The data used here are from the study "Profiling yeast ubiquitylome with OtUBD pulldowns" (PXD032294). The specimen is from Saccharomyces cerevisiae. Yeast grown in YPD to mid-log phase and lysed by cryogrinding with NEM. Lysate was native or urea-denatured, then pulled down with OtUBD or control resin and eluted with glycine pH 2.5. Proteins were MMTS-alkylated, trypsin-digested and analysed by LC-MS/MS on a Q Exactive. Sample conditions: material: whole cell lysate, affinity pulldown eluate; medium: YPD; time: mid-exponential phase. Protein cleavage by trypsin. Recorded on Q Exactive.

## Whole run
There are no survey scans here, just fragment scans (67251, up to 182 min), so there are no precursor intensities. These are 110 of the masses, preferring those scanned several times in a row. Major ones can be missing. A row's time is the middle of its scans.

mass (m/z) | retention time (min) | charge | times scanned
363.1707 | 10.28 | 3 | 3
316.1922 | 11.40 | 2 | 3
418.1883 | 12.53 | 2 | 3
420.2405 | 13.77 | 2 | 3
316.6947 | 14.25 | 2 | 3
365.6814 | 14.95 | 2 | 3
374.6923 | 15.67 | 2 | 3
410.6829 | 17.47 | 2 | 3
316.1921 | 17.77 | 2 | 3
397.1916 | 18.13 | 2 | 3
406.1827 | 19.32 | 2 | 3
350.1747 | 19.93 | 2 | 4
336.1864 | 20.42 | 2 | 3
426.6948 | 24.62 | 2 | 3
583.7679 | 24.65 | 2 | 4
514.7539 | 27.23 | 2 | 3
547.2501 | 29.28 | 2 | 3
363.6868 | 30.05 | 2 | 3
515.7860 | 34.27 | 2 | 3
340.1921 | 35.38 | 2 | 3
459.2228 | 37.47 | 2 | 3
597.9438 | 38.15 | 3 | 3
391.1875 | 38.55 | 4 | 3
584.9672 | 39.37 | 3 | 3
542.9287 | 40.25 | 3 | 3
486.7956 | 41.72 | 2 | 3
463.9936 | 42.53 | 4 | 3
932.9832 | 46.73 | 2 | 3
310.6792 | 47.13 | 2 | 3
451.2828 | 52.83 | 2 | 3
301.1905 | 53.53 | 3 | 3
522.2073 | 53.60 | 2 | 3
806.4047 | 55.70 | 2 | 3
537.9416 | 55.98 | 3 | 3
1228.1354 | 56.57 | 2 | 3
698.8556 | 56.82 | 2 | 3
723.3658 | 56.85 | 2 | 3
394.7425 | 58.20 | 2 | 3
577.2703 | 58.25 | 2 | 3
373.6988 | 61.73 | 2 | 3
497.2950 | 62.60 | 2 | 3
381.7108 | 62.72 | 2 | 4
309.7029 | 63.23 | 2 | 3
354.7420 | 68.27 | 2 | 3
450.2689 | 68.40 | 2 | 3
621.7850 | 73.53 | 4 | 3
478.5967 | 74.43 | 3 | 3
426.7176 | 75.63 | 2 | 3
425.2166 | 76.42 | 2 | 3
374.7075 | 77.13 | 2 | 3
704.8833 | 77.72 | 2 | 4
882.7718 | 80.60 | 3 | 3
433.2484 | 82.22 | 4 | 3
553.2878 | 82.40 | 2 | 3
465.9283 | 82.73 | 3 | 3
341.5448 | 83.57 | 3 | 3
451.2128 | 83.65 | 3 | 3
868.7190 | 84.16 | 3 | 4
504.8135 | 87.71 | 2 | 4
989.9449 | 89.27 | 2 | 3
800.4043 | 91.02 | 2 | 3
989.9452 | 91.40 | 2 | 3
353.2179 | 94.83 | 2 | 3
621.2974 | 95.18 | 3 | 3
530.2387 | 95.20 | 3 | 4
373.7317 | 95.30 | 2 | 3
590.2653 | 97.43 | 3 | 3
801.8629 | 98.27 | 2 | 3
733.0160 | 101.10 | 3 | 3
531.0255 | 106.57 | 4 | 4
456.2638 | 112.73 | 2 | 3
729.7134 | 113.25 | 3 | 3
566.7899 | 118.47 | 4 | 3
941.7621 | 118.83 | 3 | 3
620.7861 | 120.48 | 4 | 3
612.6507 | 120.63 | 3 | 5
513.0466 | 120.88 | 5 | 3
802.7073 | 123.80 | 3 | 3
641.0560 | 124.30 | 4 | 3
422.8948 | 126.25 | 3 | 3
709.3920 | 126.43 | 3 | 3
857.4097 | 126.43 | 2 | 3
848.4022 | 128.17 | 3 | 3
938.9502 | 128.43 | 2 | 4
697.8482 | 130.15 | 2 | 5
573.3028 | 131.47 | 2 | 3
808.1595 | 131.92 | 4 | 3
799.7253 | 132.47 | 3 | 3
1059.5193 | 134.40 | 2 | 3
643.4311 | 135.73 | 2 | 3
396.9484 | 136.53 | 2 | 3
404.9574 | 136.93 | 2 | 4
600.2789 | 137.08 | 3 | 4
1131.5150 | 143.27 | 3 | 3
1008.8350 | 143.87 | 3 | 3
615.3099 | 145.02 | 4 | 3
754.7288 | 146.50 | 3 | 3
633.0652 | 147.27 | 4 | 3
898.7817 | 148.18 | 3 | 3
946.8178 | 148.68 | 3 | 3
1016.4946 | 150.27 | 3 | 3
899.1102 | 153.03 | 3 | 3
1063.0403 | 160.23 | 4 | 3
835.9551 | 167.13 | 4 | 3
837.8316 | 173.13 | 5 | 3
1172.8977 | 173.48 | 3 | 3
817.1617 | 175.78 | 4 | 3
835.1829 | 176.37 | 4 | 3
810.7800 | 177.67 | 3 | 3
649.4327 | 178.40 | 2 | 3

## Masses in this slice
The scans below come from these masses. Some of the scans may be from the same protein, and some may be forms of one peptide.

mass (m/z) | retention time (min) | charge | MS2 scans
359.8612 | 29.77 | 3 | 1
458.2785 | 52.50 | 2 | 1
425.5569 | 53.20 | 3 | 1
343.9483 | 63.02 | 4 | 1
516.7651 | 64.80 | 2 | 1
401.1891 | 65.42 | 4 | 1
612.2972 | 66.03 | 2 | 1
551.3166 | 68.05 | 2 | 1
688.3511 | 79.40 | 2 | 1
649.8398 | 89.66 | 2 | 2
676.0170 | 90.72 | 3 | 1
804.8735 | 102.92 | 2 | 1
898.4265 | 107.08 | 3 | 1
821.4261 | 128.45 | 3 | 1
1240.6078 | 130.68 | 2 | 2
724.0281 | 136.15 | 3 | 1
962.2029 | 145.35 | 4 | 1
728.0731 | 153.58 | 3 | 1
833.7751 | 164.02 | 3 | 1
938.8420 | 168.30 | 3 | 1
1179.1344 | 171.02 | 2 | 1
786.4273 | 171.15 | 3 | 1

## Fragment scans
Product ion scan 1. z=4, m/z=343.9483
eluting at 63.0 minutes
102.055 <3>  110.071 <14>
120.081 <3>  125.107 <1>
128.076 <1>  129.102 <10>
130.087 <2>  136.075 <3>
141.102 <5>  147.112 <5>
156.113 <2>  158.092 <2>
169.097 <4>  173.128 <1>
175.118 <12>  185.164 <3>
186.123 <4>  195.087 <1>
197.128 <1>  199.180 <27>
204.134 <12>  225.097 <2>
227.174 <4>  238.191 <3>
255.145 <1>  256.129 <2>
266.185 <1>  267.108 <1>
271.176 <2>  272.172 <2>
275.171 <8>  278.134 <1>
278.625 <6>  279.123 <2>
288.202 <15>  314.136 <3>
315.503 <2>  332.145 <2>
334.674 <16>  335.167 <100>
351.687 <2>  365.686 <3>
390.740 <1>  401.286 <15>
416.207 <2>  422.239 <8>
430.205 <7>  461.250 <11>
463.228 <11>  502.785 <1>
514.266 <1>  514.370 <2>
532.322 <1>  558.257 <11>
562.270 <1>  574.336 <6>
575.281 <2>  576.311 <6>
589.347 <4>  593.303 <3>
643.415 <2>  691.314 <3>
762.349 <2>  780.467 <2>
Labelled peaks: y1 +R at 175.118 | y2 +L at 288.202 | y3 +L at 401.286 | y4 +I at 514.370 | y5 +E at 643.415 | y6 +H at 780.467 | y6^2 at 390.740 | y8^2 +SH at 502.785 | b2 +PA at 169.097 | b3 +S at 256.129 | b6 +LSH at 593.303 | b7^2 +H at 365.686 | b8^2 +E at 430.205 | y1-NH3 at 158.092 | y2-NH3 at 271.176 | a2 at 141.102 | imm. E at 102.055 | imm. H at 110.071
Top hit: PASLSHHEILLR (0.99)
Source protein: Serine--tRNA ligase, cytoplasmic (SES1, P07284)

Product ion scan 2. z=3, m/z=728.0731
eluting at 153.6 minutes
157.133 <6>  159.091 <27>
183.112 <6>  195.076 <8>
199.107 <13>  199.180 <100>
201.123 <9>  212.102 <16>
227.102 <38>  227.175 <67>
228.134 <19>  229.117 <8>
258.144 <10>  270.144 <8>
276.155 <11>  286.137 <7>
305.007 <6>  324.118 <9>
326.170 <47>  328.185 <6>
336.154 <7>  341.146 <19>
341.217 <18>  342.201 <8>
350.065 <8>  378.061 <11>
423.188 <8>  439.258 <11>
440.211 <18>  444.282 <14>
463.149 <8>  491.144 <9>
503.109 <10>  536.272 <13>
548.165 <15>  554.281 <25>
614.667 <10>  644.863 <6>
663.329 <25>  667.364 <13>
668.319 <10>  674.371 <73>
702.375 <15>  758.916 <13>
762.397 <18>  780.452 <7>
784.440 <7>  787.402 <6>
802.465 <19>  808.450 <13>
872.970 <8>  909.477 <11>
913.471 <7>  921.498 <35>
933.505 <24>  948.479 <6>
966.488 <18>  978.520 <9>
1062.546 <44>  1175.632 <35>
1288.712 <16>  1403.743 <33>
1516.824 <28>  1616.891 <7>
Labelled peaks: y2 +EK at 276.155 | y6 at 674.371 | y7 +K at 802.465 | y8 +M at 933.505 | y9 +E at 1062.546 | y10 +I at 1175.632 | y11 +L at 1288.712 | y11^2 at 644.863 | y12 +D at 1403.743 | y12^2 at 702.375 | y13 +I at 1516.824 | y13^2 at 758.916 | y14^2 +V at 808.450 | y15^2 +E at 872.970 | y16^2 +P at 921.498 | y16^3 at 614.667 | y17^2 +N at 978.520 | b2 +IL at 227.175 | b3 +N at 341.217 | y2-H2O at 258.144 | a2 at 199.180 | internal SI-H2O at 183.112 | internal PT at 199.107 | internal SI at 201.123 | internal NP at 212.102 | internal PE at 227.102 | internal LN at 228.134 | internal EV at 229.117 | internal PTS at 286.137 | internal PEV at 326.170 | internal VID at 328.185 | internal NPE at 341.146 | internal EVI at 342.201 | internal NPEV at 440.211 | internal PEVID at 554.281 | internal PEVIDL at 667.364
Top hit: ILNPEVIDLIEMKPTSIEK (0.99)
Source protein: Mannose-1-phosphate guanyltransferase (PSA1, P41940)

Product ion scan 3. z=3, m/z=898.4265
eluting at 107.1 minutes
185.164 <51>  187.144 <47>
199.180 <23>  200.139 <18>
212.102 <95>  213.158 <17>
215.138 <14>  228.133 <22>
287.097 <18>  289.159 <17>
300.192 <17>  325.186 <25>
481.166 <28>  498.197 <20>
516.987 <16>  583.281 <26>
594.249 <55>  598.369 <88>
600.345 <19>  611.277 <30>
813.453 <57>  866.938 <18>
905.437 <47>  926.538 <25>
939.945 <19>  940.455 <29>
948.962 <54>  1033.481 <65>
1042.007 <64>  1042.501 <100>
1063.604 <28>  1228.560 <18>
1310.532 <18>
Labelled peaks: y2 +NR at 289.159 | y5 +PIV at 598.369 | y7 +NT at 813.453 | y8 +L at 926.538 | y9 +H at 1063.604 | y17^2 at 905.437 | y18^2 +S at 948.962 | y19^2 +W at 1042.007 | b3 +N(+0.98)GN at 287.097 | b5 +PN at 498.197 | b6 +I at 611.277 | y18-H2O^2 at 939.945 | y18-NH3^2 at 940.455 | y19-NH3^2 at 1033.481 | b5-NH3 at 481.166 | b6-NH3 at 594.249 | a6 at 583.281 | internal IV-CO at 185.164 | internal NI-CO at 200.139 | internal NP at 212.102 | internal IV at 213.158 | internal NI at 228.133 | internal PNI at 325.186 | y19^2+i at 1042.501
Top hit: N(+0.98)GNPNIWSSAGNSNTDHLNTPIVNR (0.75); NGN(+0.98)PNIWSSAGNSNTDHLNTPIVNR (0.10)
The peaks do not settle the modification site.
Source protein: mRNA-binding protein PUF2 (PUF2, Q12221)

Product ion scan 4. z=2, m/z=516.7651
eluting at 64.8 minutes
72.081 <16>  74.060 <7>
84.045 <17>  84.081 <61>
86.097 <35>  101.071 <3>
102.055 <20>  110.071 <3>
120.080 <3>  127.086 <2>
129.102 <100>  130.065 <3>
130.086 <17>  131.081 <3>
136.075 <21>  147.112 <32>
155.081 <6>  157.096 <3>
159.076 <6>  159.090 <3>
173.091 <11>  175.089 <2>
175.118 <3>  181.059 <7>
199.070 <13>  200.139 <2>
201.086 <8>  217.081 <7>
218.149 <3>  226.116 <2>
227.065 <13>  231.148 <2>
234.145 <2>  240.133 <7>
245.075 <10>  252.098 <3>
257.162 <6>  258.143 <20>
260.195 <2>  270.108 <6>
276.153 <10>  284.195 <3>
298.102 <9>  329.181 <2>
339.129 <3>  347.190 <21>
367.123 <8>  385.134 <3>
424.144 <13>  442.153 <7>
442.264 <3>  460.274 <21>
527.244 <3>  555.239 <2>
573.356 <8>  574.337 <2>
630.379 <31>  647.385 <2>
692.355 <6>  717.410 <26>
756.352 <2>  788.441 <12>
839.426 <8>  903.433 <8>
Labelled peaks: y1 +K at 147.112 | y2 +E at 276.153 | y3 +A at 347.190 | y4 +L at 460.274 | y5 +L at 573.356 | y6 +G at 630.379 | y7 +S at 717.410 | y8 +A at 788.441 | b2 +ED at 245.075 | y1-H2O at 129.102 | y1-NH3 at 130.086 | y2-H2O at 258.143 | y3-H2O at 329.181 | y4-H2O at 442.264 | b2-H2O at 227.065 | b3-H2O at 298.102 | b4-H2O at 385.134 | b5-H2O at 442.153 | b6-H2O at 555.239 | a1 at 102.055 | a2 at 217.081 | internal AS-CO at 131.081 | internal AS at 159.076 | internal AE-CO at 173.091 | internal AE at 201.086 | internal GLL at 284.195 | imm. E-H2O at 84.045 | imm. K-NH3 at 84.081 | imm. L/I at 86.097
Top hit: EDASGLLAEK (0.99)
Source protein: Serine--tRNA ligase, cytoplasmic (SES1, P07284)

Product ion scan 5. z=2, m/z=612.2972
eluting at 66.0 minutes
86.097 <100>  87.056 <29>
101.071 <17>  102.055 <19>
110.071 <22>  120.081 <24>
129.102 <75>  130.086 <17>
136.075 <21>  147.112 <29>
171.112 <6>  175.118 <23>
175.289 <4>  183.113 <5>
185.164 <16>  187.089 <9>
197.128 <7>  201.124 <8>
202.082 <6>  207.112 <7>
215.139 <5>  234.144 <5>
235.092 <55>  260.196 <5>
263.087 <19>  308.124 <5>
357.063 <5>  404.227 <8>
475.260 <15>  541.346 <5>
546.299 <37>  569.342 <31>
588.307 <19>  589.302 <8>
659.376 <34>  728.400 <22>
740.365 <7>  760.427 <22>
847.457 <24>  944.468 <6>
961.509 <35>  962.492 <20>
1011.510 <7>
Labelled peaks: y1 +R at 175.118 | y3 +TQ at 404.227 | y4 +A at 475.260 | y5 +A at 546.299 | y6 +L at 659.376 | y7 +T at 760.427 | y8 +S at 847.457 | y9 +N at 961.509 | b2 +C(+45.99)L at 263.087 | y9-NH3 at 944.468 | a2 at 235.092 | internal TL-H2O at 197.128 | internal NS at 202.082 | internal TL at 215.139 | imm. L/I at 86.097 | imm. N at 87.056 | imm. Q at 101.071
Top hit: C(+45.99)LNSTLAATQR (0.99)
Source protein: Serine--tRNA ligase, cytoplasmic (SES1, P07284)

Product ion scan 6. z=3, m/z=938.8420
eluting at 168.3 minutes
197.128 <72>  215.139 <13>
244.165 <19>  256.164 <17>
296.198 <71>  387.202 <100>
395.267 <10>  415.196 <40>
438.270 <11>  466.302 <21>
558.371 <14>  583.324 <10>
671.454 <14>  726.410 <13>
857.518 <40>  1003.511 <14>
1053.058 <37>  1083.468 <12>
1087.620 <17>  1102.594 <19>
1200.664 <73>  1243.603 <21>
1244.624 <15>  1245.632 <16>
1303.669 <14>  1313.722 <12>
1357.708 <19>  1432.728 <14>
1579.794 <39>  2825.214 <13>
Labelled peaks: y5 at 558.371 | y6 +I at 671.454 | y8 +GE at 857.518 | y10 +TE at 1087.620 | y12 +TD at 1303.669 | y13 +E at 1432.728 | y14 +F at 1579.794 | y18^2 at 1003.511 | y19^2 +V at 1053.058 | y20^2 +V at 1102.594 | y22^2 +PV at 1200.664 | b4 at 415.196 | a4 at 387.202 | internal VP at 197.128 | internal IAA at 256.164 | internal VPV at 296.198 | internal VPVV at 395.267 | internal PVVVA at 466.302
Top hit: (-17.03)-QFGVPVVVAINKFETDTEGEIAAIRK (0.90)
Source protein: C-1-tetrahydrofolate synthase, cytoplasmic (ADE3, P07245)

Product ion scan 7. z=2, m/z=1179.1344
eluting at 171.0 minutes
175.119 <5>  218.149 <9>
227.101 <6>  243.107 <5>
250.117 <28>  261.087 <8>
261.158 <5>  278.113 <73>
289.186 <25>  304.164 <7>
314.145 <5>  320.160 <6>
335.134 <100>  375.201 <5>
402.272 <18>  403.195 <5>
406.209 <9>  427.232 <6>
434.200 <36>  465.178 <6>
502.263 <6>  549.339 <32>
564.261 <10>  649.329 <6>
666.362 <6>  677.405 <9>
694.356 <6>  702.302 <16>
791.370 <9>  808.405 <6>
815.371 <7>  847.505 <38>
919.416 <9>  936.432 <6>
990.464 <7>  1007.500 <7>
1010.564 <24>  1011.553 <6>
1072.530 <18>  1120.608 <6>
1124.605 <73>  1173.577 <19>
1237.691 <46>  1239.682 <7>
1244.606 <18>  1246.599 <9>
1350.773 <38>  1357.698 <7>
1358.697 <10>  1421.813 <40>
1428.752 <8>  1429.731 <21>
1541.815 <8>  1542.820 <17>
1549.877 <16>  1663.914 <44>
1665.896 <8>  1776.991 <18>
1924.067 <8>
Labelled peaks: y2 +AK at 218.149 | y3 +A at 289.186 | y4 +L at 402.272 | y5 +F at 549.339 | y6 +Q at 677.405 | y8 +GL at 847.505 | y9 +Y at 1010.564 | y10 +N at 1124.605 | y11 +I at 1237.691 | y12 +L at 1350.773 | y13 +A at 1421.813 | y14 +Q at 1549.877 | y15 +N at 1663.914 | y16 +L at 1776.991 | y17 +F at 1924.067 | b2 +NY at 278.113 | b3 +G at 335.134 | b4 +V at 434.200 | b6 +FL at 694.356 | b7 +N at 808.405 | b9 +QA at 1007.500 | b2-NH3 at 261.087 | b7-NH3 at 791.370 | b9-NH3 at 990.464 | a2 at 250.117 | a4 at 406.209 | a6 at 666.362 | internal NQ at 243.107 | internal FL at 261.158 | internal GVF at 304.164 | internal NQA at 314.145 | internal YGV at 320.160 | internal FLN at 375.201 | internal LNQA at 427.232
Top hit: NYGVFLNQALINYGLQFLAAK (0.99)
Source protein: Serine--tRNA ligase, cytoplasmic (SES1, P07284)

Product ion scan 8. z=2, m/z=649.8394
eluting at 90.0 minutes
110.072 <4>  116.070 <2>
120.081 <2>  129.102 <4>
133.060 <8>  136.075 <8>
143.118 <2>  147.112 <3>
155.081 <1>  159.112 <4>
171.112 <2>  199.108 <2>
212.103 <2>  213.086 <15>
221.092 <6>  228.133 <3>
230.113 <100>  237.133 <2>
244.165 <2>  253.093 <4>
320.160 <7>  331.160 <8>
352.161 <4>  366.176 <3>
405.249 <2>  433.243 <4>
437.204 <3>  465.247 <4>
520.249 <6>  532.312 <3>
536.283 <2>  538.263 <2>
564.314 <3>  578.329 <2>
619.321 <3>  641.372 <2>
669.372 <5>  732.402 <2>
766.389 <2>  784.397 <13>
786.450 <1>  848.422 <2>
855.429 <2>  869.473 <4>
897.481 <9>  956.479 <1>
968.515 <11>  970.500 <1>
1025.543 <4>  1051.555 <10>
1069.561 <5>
Labelled peaks: y1 +N at 133.060 | y2 +P at 230.113 | y3 +T at 331.160 | b2 +YG at 221.092 | b3 +V at 320.160 | b4 +I at 433.243 | b5 +V at 532.312 | b6 +H at 669.372 | b7 +D at 784.397 | b8 +I at 897.481 | b9 +A at 968.515 | b10 +T at 1069.561 | y2-H2O at 212.103 | y2-NH3 at 213.086 | y8-H2O at 848.422 | b7-H2O at 766.389 | b10-H2O at 1051.555 | a4 at 405.249 | a6 at 641.372 | internal TP-CO at 171.112 | internal TP at 199.108 | internal VH at 237.133 | internal HD at 253.093 | internal VHD at 352.161 | internal HDI at 366.176 | internal IVHD at 465.247 | imm. H at 110.072 | imm. Y at 136.075
Top hit: YGVIVHDIATPN (0.99)
Source protein: Mannose-1-phosphate guanyltransferase (PSA1, P41940)

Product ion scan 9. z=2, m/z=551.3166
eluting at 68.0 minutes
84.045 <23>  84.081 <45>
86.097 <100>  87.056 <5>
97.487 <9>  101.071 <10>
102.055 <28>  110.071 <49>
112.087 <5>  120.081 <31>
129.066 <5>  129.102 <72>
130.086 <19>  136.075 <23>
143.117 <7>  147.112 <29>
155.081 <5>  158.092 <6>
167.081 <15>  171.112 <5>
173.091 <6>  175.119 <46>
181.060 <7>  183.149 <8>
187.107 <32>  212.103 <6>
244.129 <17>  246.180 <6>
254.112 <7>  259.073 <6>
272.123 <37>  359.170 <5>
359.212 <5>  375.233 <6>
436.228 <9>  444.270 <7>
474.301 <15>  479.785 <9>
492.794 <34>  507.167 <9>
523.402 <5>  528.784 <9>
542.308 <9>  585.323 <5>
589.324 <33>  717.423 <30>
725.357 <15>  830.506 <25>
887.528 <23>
Labelled peaks: none made
Top hit: unidentified

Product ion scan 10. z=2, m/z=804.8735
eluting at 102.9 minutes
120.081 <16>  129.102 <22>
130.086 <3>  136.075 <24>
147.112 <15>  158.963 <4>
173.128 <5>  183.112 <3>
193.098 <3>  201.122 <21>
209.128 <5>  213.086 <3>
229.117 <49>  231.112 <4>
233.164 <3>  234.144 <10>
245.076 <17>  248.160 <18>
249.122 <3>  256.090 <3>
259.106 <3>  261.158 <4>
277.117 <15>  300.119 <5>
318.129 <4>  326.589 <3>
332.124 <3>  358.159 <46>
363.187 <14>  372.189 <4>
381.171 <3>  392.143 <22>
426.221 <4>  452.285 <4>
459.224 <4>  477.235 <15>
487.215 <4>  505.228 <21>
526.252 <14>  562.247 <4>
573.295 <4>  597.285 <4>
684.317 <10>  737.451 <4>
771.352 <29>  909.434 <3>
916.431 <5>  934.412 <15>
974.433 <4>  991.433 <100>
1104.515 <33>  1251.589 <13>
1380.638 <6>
Labelled peaks: y1 +K at 147.112 | y2 +T at 248.160 | y3 +D at 363.187 | y4 +Y at 526.252 | y5 +A at 597.285 | y6 +S at 684.317 | y7 +S at 771.352 | y8 +Y at 934.412 | y9 +G at 991.433 | y10 +I at 1104.515 | y11 +F at 1251.589 | y12 +E at 1380.638 | b2 +LD at 229.117 | b3 +E at 358.159 | b4 +F at 505.228 | y1-H2O at 129.102 | y1-NH3 at 130.086 | b4-H2O at 487.215 | a2 at 201.122 | a4 at 477.235 | internal FI-CO at 233.164 | internal DE at 245.076 | internal EF-CO at 249.122 | internal EF-H2O at 259.106 | internal FI at 261.158 | internal EF at 277.117 | internal DEF at 392.143 | imm. F at 120.081 | imm. Y at 136.075
Top hit: LDEFIGYSSAYDTK (0.99)
Source protein: GPI transamidase component GPI17 (GPI17, Q04080)

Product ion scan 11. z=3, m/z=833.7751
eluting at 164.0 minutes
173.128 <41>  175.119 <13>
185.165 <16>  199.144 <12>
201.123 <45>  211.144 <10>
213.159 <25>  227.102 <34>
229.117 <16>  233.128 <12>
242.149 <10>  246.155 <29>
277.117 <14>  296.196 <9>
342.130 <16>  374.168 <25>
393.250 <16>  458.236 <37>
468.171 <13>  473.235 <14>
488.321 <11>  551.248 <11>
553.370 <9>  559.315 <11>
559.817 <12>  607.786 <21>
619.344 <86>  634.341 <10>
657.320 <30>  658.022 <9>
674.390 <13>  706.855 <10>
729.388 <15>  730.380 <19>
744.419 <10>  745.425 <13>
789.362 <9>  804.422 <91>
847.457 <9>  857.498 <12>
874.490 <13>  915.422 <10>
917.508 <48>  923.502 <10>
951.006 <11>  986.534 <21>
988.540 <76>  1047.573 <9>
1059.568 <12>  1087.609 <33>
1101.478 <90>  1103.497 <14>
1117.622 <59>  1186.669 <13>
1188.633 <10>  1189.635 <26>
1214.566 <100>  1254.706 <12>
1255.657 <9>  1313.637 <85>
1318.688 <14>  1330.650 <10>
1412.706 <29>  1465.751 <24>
Labelled peaks: y3 +FVK at 393.250 | y5 +PE at 619.344 | y7 +GQ at 804.422 | y8 +I at 917.508 | y9 +A at 988.540 | y10 +V at 1087.609 | y11 +V at 1186.669 | b2 +DI at 229.117 | b8 at 915.422 | b10 +AD at 1101.478 | b10^2 at 551.248 | b11 +I at 1214.566 | b11^2 at 607.786 | b12 +V at 1313.637 | b12^2 at 657.320 | b13 +V at 1412.706 | b13^2 at 706.855 | y6-H2O at 729.388 | y6-NH3 at 730.380 | a2 at 201.123 | internal IV-CO at 185.165 | internal VV at 199.144 | internal IV at 213.159 | internal PE at 227.102 | internal AIG at 242.149 | internal EF at 277.117 | internal PEF at 374.168 | internal PEFV at 473.235
Top hit: DIASYLHDADIVVVAIGQPEFVK (0.99)
Source protein: C-1-tetrahydrofolate synthase, cytoplasmic (ADE3, P07245)

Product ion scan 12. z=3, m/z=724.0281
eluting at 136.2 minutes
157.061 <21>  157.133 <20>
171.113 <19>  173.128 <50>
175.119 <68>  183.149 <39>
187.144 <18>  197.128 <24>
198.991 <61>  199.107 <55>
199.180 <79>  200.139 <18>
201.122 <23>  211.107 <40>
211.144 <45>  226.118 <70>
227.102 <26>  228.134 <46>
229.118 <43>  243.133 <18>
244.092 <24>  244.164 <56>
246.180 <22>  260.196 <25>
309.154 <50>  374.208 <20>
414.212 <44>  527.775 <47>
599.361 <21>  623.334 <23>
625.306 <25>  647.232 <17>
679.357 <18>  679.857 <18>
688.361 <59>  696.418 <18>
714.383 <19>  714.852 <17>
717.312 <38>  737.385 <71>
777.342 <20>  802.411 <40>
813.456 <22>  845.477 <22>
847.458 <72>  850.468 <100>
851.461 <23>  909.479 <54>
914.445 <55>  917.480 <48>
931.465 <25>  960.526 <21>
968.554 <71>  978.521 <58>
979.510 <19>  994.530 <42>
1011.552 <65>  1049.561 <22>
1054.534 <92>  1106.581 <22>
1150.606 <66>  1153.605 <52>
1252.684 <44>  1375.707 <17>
Labelled peaks: y5 at 623.334 | y6 +N at 737.385 | y7 +L at 850.468 | y8 +Q at 978.521 | y9 +A at 1049.561 | y10 +T at 1150.606 | y12 +PQ at 1375.707 | y12^2 at 688.361 | y8-H2O at 960.526 | y12-H2O^2 at 679.357 | y12-NH3^2 at 679.857 | b7-H2O at 777.342
Top hit: STDNYTLPQTAQLNSFLEK (0.90)
Source protein: mRNA-binding protein PUF2 (PUF2, Q12221)

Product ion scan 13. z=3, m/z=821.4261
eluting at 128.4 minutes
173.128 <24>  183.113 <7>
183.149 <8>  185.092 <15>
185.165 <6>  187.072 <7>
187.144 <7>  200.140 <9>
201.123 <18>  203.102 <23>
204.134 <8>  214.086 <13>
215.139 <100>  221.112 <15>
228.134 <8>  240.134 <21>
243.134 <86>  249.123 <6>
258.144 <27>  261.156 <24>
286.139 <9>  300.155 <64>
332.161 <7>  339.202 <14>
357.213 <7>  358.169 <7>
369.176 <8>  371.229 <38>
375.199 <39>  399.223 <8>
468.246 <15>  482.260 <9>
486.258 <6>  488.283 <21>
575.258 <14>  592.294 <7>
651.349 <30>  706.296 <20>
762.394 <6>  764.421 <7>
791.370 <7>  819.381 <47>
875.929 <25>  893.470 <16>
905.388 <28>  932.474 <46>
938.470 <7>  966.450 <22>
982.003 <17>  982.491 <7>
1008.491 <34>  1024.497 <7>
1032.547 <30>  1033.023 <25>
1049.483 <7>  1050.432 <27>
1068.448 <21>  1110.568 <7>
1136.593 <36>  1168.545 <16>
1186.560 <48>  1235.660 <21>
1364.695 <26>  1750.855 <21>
Labelled peaks: y2 +GK at 204.134 | y3 +G at 261.156 | y4 +N at 375.199 | y5 +I at 488.283 | y6 +Y at 651.349 | y7 +I at 764.421 | y8 +E at 893.470 | y9 +D at 1008.491 | y10 +K at 1136.593 | y11 +V at 1235.660 | y12 +E at 1364.695 | y16 at 1750.855 | y16^2 at 875.929 | y17^2 +L at 932.474 | y18^2 +V at 982.003 | y21^2 +GVT at 1110.568 | b2 +LE at 243.134 | b3 +G at 300.155 | b4 +V at 399.223 | y4-NH3 at 358.169 | b5-H2O at 482.260 | a2 at 215.139 | a4 at 371.229 | internal VT-CO at 173.128 | internal VT-H2O at 183.113 | internal EG at 187.072 | internal IN-CO at 200.140 | internal VT at 201.123 | internal IN at 228.134 | internal GVT-H2O at 240.134 | internal GVT at 258.144 | internal EGV at 286.139 | internal EVK-H2O at 339.202 | internal EVK at 357.213 | internal KDEI at 486.258
Top hit: LEGVTVLGDDVEVKDEIYINGGK (0.99)
Source protein: Mannose-1-phosphate guanyltransferase (PSA1, P41940)

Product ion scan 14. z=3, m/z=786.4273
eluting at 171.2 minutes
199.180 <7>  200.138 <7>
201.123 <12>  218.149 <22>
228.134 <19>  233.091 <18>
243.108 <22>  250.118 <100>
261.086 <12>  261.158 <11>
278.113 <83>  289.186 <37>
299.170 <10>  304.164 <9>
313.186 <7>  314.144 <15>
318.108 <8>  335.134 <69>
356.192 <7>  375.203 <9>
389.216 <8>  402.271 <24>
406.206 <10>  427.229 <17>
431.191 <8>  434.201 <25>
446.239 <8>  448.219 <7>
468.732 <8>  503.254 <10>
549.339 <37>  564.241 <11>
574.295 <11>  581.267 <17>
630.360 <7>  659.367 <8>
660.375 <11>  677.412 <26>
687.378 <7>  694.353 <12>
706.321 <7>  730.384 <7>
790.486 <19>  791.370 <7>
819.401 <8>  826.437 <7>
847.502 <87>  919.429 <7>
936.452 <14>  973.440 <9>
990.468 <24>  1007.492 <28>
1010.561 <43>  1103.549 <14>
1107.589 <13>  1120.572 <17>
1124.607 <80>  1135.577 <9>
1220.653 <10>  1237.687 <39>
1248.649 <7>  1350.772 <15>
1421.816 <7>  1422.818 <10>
The same neutral mass as scan 7, in a different charge state and at about the same time. Recurring here: scan 7's y4, y5, y8, y9, y10, y11, y12 and y13.
Labelled peaks: y2 +AK at 218.149 | y3 +A at 289.186 | y4 +L at 402.271 | y5 +F at 549.339 | y7 +LQ at 790.486 | y8 +G at 847.502 | y9 +Y at 1010.561 | y10 +N at 1124.607 | y11 +I at 1237.687 | y12 +L at 1350.772 | y13 +A at 1421.816 | b2 +NY at 278.113 | b3 +G at 335.134 | b4 +V at 434.201 | b5 +F at 581.267 | b6 +L at 694.353 | b8 +NQ at 936.452 | b9 +A at 1007.492 | b10 +L at 1120.572 | y2-H2O at 200.138 | y2-NH3 at 201.123 | y6-NH3 at 660.375 | y10-NH3 at 1107.589 | y11-NH3 at 1220.653 | b2-NH3 at 261.086 | b3-NH3 at 318.108 | b5-NH3 at 564.241 | b7-NH3 at 791.370 | b8-NH3 at 919.429 | b9-NH3 at 990.468 | b10-NH3 at 1103.549 | a2 at 250.118 | a4 at 406.206 | internal LN at 228.134 | internal NQ at 243.108 | internal FL at 261.158 | internal GLQ at 299.170 | internal GVF at 304.164 | internal QAL at 313.186 | internal NQA at 314.144 | internal LNQ at 356.192 | internal FLN at 375.203 | internal LQF at 389.216 | internal LNQA at 427.229 | internal GLQF at 446.239 | internal INYG at 448.219 | y13+i at 1422.818
Top hit: NYGVFLNQALINYGLQFLAAK (0.99)
Source protein: Serine--tRNA ligase, cytoplasmic (SES1, P07284)

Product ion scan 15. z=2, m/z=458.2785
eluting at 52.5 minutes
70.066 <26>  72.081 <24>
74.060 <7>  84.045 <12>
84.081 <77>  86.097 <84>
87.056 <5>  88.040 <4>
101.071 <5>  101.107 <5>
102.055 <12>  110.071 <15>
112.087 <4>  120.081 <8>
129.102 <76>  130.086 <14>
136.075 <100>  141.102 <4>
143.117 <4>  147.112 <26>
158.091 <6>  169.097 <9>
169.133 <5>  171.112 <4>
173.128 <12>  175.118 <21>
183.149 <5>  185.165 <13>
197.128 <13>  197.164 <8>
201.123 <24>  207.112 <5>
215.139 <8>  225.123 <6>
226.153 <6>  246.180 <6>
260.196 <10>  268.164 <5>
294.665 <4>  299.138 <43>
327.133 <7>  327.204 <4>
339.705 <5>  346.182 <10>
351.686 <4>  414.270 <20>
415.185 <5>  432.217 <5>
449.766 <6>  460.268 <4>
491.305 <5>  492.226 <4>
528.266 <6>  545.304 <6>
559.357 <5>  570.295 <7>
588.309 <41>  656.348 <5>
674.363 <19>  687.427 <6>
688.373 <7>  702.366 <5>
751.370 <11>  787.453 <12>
Labelled peaks: y1 +K at 147.112 | y2 +I at 260.196 | y6 at 674.363 | y7 +L at 787.453 | y1-H2O at 129.102 | y1-NH3 at 130.086 | a1 at 101.107 | precursor-NH3^2 at 449.766 | internal TESP at 415.185 | imm. P at 70.066 | imm. T at 74.060 | imm. E-H2O at 84.045 | imm. K-NH3 at 84.081 | imm. L/I at 86.097 | imm. E at 102.055
Top hit: KLTESPIK (0.45); KLAEDVLK (0.15); something else (0.40)
The evidence is split between these peptides.

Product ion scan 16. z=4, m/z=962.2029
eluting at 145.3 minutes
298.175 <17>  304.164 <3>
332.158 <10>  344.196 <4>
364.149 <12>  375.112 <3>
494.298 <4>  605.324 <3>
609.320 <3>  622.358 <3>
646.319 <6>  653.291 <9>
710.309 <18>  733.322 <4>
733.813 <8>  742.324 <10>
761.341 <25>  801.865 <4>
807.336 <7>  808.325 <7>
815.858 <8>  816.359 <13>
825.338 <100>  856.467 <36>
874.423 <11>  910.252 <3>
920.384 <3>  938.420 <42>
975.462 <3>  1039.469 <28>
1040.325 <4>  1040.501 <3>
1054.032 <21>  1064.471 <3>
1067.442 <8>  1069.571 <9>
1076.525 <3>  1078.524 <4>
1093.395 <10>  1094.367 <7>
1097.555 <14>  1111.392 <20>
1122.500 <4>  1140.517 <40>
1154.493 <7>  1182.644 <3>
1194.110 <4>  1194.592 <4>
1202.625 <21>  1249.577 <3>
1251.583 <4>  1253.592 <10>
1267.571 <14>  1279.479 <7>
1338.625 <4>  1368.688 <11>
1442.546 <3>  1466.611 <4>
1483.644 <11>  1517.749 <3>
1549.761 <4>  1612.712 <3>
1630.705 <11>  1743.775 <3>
Labelled peaks: y4 at 494.298 | y5 +Q at 622.358 | y7 +PH at 856.467 | y9 +NV at 1069.571 | y10 +I at 1182.644 | y18^2 at 1054.032 | y19^2 +S at 1097.555 | y21^2 +PI at 1202.625 | b4 at 375.112 | b11 at 1111.392 | b13 +PA at 1279.479 | b14 +Y at 1442.546 | b30^2 at 1612.712 | y5-NH3 at 605.324 | y13-NH3 at 1517.749 | y21-NH3^2 at 1194.110 | b9-NH3 at 910.252 | b11-H2O at 1093.395 | b11-NH3 at 1094.367 | internal PIS at 298.175 | internal PAY at 332.158 | internal PISPVD at 609.320
Top hit: DGSDTC(+45.99)TSNLAPAYPISPVDNFNTHINVPHQFISK (0.90)
Source protein: Protein SUR7 (SUR7, P54003)

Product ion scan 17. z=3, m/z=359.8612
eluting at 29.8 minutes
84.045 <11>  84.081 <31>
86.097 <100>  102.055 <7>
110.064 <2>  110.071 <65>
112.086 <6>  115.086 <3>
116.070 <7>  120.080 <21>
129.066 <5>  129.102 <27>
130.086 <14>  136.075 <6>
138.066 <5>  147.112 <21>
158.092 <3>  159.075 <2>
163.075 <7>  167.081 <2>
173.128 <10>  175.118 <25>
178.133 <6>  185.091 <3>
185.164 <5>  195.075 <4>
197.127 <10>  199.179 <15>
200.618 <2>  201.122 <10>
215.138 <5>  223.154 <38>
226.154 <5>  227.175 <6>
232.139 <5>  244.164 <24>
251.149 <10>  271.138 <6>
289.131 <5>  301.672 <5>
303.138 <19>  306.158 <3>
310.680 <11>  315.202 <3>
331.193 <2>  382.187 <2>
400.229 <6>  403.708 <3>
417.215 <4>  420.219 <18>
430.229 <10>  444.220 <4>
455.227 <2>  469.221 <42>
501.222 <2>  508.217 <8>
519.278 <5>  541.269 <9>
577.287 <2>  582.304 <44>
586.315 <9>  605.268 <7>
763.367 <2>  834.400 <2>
Labelled peaks: y1 +K at 147.112 | y2 +P at 244.164 | y3 +A at 315.202 | y4 +D at 430.229 | y5 +F at 577.287 | b3 +RKD at 400.229 | b3^2 at 200.618 | b6 +TFD at 763.367 | b6^2 at 382.187 | b7 +A at 834.400 | y1-H2O at 129.102 | y1-NH3 at 130.086 | y2-H2O at 226.154 | imm. K-NH3 at 84.081 | imm. R-NH3 at 112.086 | imm. F at 120.080
Top hit: RKDTFDAPK (0.90)
Source protein: mRNA-binding protein PUF2 (PUF2, Q12221)

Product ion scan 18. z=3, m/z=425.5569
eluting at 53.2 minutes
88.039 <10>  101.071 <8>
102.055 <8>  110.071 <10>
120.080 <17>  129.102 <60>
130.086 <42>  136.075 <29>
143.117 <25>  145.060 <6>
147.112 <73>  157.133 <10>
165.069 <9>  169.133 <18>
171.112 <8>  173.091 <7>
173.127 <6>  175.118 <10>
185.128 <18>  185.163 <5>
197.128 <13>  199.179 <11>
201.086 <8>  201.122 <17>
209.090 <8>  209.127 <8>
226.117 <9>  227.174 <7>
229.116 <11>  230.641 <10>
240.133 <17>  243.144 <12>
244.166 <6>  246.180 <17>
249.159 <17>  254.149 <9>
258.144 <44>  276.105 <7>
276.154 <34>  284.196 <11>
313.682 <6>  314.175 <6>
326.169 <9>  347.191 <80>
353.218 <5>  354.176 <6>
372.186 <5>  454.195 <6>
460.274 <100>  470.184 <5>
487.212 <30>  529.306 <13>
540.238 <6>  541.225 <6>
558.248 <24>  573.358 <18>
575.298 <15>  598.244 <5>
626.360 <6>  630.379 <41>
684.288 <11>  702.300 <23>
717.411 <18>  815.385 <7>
Against scan 4, this peptide measures about 242.13 Da heavier. Shared peaks include that scan's y1, y2, y3, y4, y5, y6 and y7. Shifted by that mass: that scan's b2 to 487.212 (b4 here).
Labelled peaks: y1 +K at 147.112 | y2 +E at 276.154 | y3 +A at 347.191 | y4 +L at 460.274 | y4^2 at 230.641 | y5 +L at 573.358 | y6 +G at 630.379 | y7 +S at 717.411 | b2 +NK at 243.144 | b3 +E at 372.186 | b4 +D at 487.212 | b5 +A at 558.248 | b7 +SG at 702.300 | b8 +L at 815.385 | y1-H2O at 129.102 | y1-NH3 at 130.086 | y2-H2O at 258.144 | b2-NH3 at 226.117 | b3-H2O at 354.176 | b4-NH3 at 470.184 | b5-H2O at 540.238 | b5-NH3 at 541.225 | b7-H2O at 684.288 | internal GL-CO at 143.117 | internal SG at 145.060 | internal LA-CO at 157.133 | internal GL at 171.112 | internal AE-CO at 173.091 | internal LA at 185.128 | internal LL-CO at 199.179 | internal AE at 201.086 | internal LL at 227.174 | internal GLL at 284.196 | imm. D at 88.039 | imm. E at 102.055
Top hit: NKEDASGLLAEK (0.99)
Source protein: Serine--tRNA ligase, cytoplasmic (SES1, P07284)

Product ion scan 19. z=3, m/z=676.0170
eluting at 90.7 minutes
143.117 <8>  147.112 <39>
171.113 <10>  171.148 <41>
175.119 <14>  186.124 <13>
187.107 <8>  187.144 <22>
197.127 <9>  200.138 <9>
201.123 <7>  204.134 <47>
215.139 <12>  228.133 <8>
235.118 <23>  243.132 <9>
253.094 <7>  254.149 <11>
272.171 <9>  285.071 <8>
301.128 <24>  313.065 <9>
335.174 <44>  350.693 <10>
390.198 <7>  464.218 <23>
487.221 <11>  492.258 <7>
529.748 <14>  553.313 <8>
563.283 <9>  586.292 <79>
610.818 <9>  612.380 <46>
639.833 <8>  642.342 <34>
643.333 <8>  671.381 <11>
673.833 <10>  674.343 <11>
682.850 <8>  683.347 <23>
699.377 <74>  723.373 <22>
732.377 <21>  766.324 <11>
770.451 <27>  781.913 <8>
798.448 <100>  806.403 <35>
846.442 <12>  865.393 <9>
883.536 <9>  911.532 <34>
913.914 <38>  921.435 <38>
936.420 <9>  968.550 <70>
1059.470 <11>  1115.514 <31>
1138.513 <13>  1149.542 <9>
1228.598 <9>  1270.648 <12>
Labelled peaks: y1 +K at 147.112 | y2 +G at 204.134 | y3 +M at 335.174 | y4 +E at 464.218 | y5 +V at 563.283 | y8 +GSV at 806.403 | y9 +D at 921.435 | y10^2 +H at 529.748 | y11 +G at 1115.514 | y12 +L at 1228.598 | b4 at 487.221 | b5 +V at 586.292 | b6 +I at 699.377 | b7 +V at 798.448 | b8 +L at 911.532 | b9 +G at 968.550 | b10^2 +H at 553.313 | b11^2 +D at 610.818 | b13^2 +GS at 682.850 | b14^2 +V at 732.377 | b15^2 +V at 781.913 | b16^2 +E at 846.442 | y2-H2O at 186.124 | y2-NH3 at 187.107 | b13-H2O^2 at 673.833 | b13-NH3^2 at 674.343 | b14-H2O^2 at 723.373 | a6 at 671.381 | a7 at 770.451 | a8 at 883.536 | internal LG-CO at 143.117 | internal LG at 171.113 | internal HD at 253.094
Top hit: RSENVIVLGHDGSVVEMGK (0.99)
Source protein: ATP-dependent permease MDL2, mitochondrial (MDL2, P33311)

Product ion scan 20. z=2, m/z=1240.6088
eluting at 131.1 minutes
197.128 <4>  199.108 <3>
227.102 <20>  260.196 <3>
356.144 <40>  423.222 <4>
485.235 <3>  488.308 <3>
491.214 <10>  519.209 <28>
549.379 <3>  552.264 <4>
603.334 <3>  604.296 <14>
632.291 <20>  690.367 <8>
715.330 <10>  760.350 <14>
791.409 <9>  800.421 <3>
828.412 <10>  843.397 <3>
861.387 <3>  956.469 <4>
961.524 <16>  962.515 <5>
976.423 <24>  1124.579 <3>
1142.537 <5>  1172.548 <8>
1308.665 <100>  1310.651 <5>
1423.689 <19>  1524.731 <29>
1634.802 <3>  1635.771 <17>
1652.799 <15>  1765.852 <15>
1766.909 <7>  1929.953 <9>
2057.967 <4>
Labelled peaks: none made
Top hit: no peptide assigned

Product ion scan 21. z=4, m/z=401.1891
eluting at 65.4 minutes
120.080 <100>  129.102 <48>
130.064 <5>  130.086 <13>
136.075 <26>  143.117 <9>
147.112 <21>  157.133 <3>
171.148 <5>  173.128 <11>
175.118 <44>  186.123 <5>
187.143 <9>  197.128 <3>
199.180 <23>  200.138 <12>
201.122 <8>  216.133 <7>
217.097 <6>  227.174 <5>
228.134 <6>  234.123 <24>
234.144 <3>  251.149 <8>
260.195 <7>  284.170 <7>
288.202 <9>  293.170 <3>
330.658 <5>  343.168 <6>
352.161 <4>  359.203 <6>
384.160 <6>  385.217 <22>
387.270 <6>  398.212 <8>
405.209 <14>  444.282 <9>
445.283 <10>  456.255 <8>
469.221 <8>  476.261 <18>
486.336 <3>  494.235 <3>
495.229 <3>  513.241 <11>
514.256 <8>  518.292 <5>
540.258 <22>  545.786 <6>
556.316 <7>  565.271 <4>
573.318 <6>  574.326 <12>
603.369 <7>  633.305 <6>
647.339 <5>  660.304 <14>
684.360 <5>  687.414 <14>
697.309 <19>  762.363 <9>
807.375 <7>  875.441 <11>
Labelled peaks: y1 +K at 147.112 | y2 +H at 284.170 | y3 +N at 398.212 | y4 +D at 513.241 | y5 +F at 660.304 | y5^2 at 330.658 | y6 +F at 807.375 | y1-H2O at 129.102 | y1-NH3 at 130.086 | y4-H2O at 495.229 | b2-H2O at 197.128 | a2 at 187.143 | internal LHQD at 494.235 | imm. F at 120.080
Top hit: TLHQDAEFFDNHK (0.99)
Source protein: ATP-dependent permease MDL2, mitochondrial (MDL2, P33311)
Likely co-fragmented peptide: ISKLDELTER, charge 3, m/z 401.89; its peaks: y1 at 175.118 | b2 at 201.122 | y3 at 405.209 | y4 at 518.292 | y6 at 762.363 | y7 at 875.441

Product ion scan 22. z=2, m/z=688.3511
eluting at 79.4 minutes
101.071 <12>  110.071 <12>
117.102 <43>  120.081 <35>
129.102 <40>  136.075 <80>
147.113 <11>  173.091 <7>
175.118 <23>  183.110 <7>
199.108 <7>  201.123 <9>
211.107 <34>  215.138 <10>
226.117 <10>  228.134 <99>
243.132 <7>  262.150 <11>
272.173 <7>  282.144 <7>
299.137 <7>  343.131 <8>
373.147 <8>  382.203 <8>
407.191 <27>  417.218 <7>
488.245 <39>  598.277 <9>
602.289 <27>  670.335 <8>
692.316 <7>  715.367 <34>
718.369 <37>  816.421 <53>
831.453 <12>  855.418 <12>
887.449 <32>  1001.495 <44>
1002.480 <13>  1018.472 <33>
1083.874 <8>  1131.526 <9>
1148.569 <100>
Labelled peaks: y1 +R at 175.118 | y2 +S at 262.150 | y4 +PE at 488.245 | y5 +N at 602.289 | y6 +I at 715.367 | y7 +T at 816.421 | y8 +A at 887.449 | y9 +N at 1001.495 | y10 +F at 1148.569 | b2 +VQ at 228.134 | y10-NH3 at 1131.526 | b2-NH3 at 211.107 | internal AT at 173.091 | internal TI at 215.138 | imm. Q at 101.071 | imm. F at 120.081
Top hit: VQFNATINPESR (0.99)
Source protein: Imitation switch two complex protein 1 (ITC1, P53125)

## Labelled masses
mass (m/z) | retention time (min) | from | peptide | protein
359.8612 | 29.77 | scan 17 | RKDTFDAPK | PUF2
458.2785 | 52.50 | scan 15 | KLTESPIK (only a guess) | -
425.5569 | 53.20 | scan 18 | NKEDASGLLAEK | SES1
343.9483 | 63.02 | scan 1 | PASLSHHEILLR | SES1
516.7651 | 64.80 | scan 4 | EDASGLLAEK | SES1
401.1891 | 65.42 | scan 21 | TLHQDAEFFDNHK | MDL2
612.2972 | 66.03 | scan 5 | C(+45.99)LNSTLAATQR | SES1
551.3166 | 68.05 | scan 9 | no label | -
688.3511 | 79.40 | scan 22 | VQFNATINPESR | ITC1
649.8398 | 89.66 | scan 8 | YGVIVHDIATPN | PSA1
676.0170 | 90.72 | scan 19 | RSENVIVLGHDGSVVEMGK | MDL2
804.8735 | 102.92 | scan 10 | LDEFIGYSSAYDTK | GPI17
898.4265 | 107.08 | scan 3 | N(+0.98)GNPNIWSSAGNSNTDHLNTPIVNR (site uncertain) | PUF2
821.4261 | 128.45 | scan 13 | LEGVTVLGDDVEVKDEIYINGGK | PSA1
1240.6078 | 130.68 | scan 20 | no label | -
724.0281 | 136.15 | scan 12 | STDNYTLPQTAQLNSFLEK | PUF2
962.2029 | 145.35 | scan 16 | DGSDTC(+45.99)TSNLAPAYPISPVDNFNTHINVPHQFISK | SUR7
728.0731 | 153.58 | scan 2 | ILNPEVIDLIEMKPTSIEK | PSA1
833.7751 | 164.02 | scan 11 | DIASYLHDADIVVVAIGQPEFVK | ADE3
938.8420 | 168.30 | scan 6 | (-17.03)-QFGVPVVVAINKFETDTEGEIAAIRK | ADE3
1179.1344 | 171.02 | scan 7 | NYGVFLNQALINYGLQFLAAK | SES1
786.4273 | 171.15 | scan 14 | NYGVFLNQALINYGLQFLAAK | SES1

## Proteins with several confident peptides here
- Scans 1, 4, 5, 7, 14 and 18: 5 peptides of Serine--tRNA ligase, cytoplasmic (SES1, P07284). These scans cover residues 69-80, 149-160, 182-202 and 400-410 of its 462 residues.
- Scans 2, 8 and 13: 3 peptides of Mannose-1-phosphate guanyltransferase (PSA1, P41940). These scans cover residues 144-155, 178-196 and 321-343 of its 361 residues.
- Scans 3, 12 and 17: 3 peptides of mRNA-binding protein PUF2 (PUF2, Q12221). These scans cover residues 198-241 and 544-552 of its 1075 residues.
- Scans 6 and 11: 2 peptides of C-1-tetrahydrofolate synthase, cytoplasmic (ADE3, P07245). These scans cover residues 198-220 and 759-784 of its 946 residues.
- Scans 19 and 21: 2 peptides of ATP-dependent permease MDL2, mitochondrial (MDL2, P33311). These scans cover residues 211-223 and 651-669 of its 773 residues.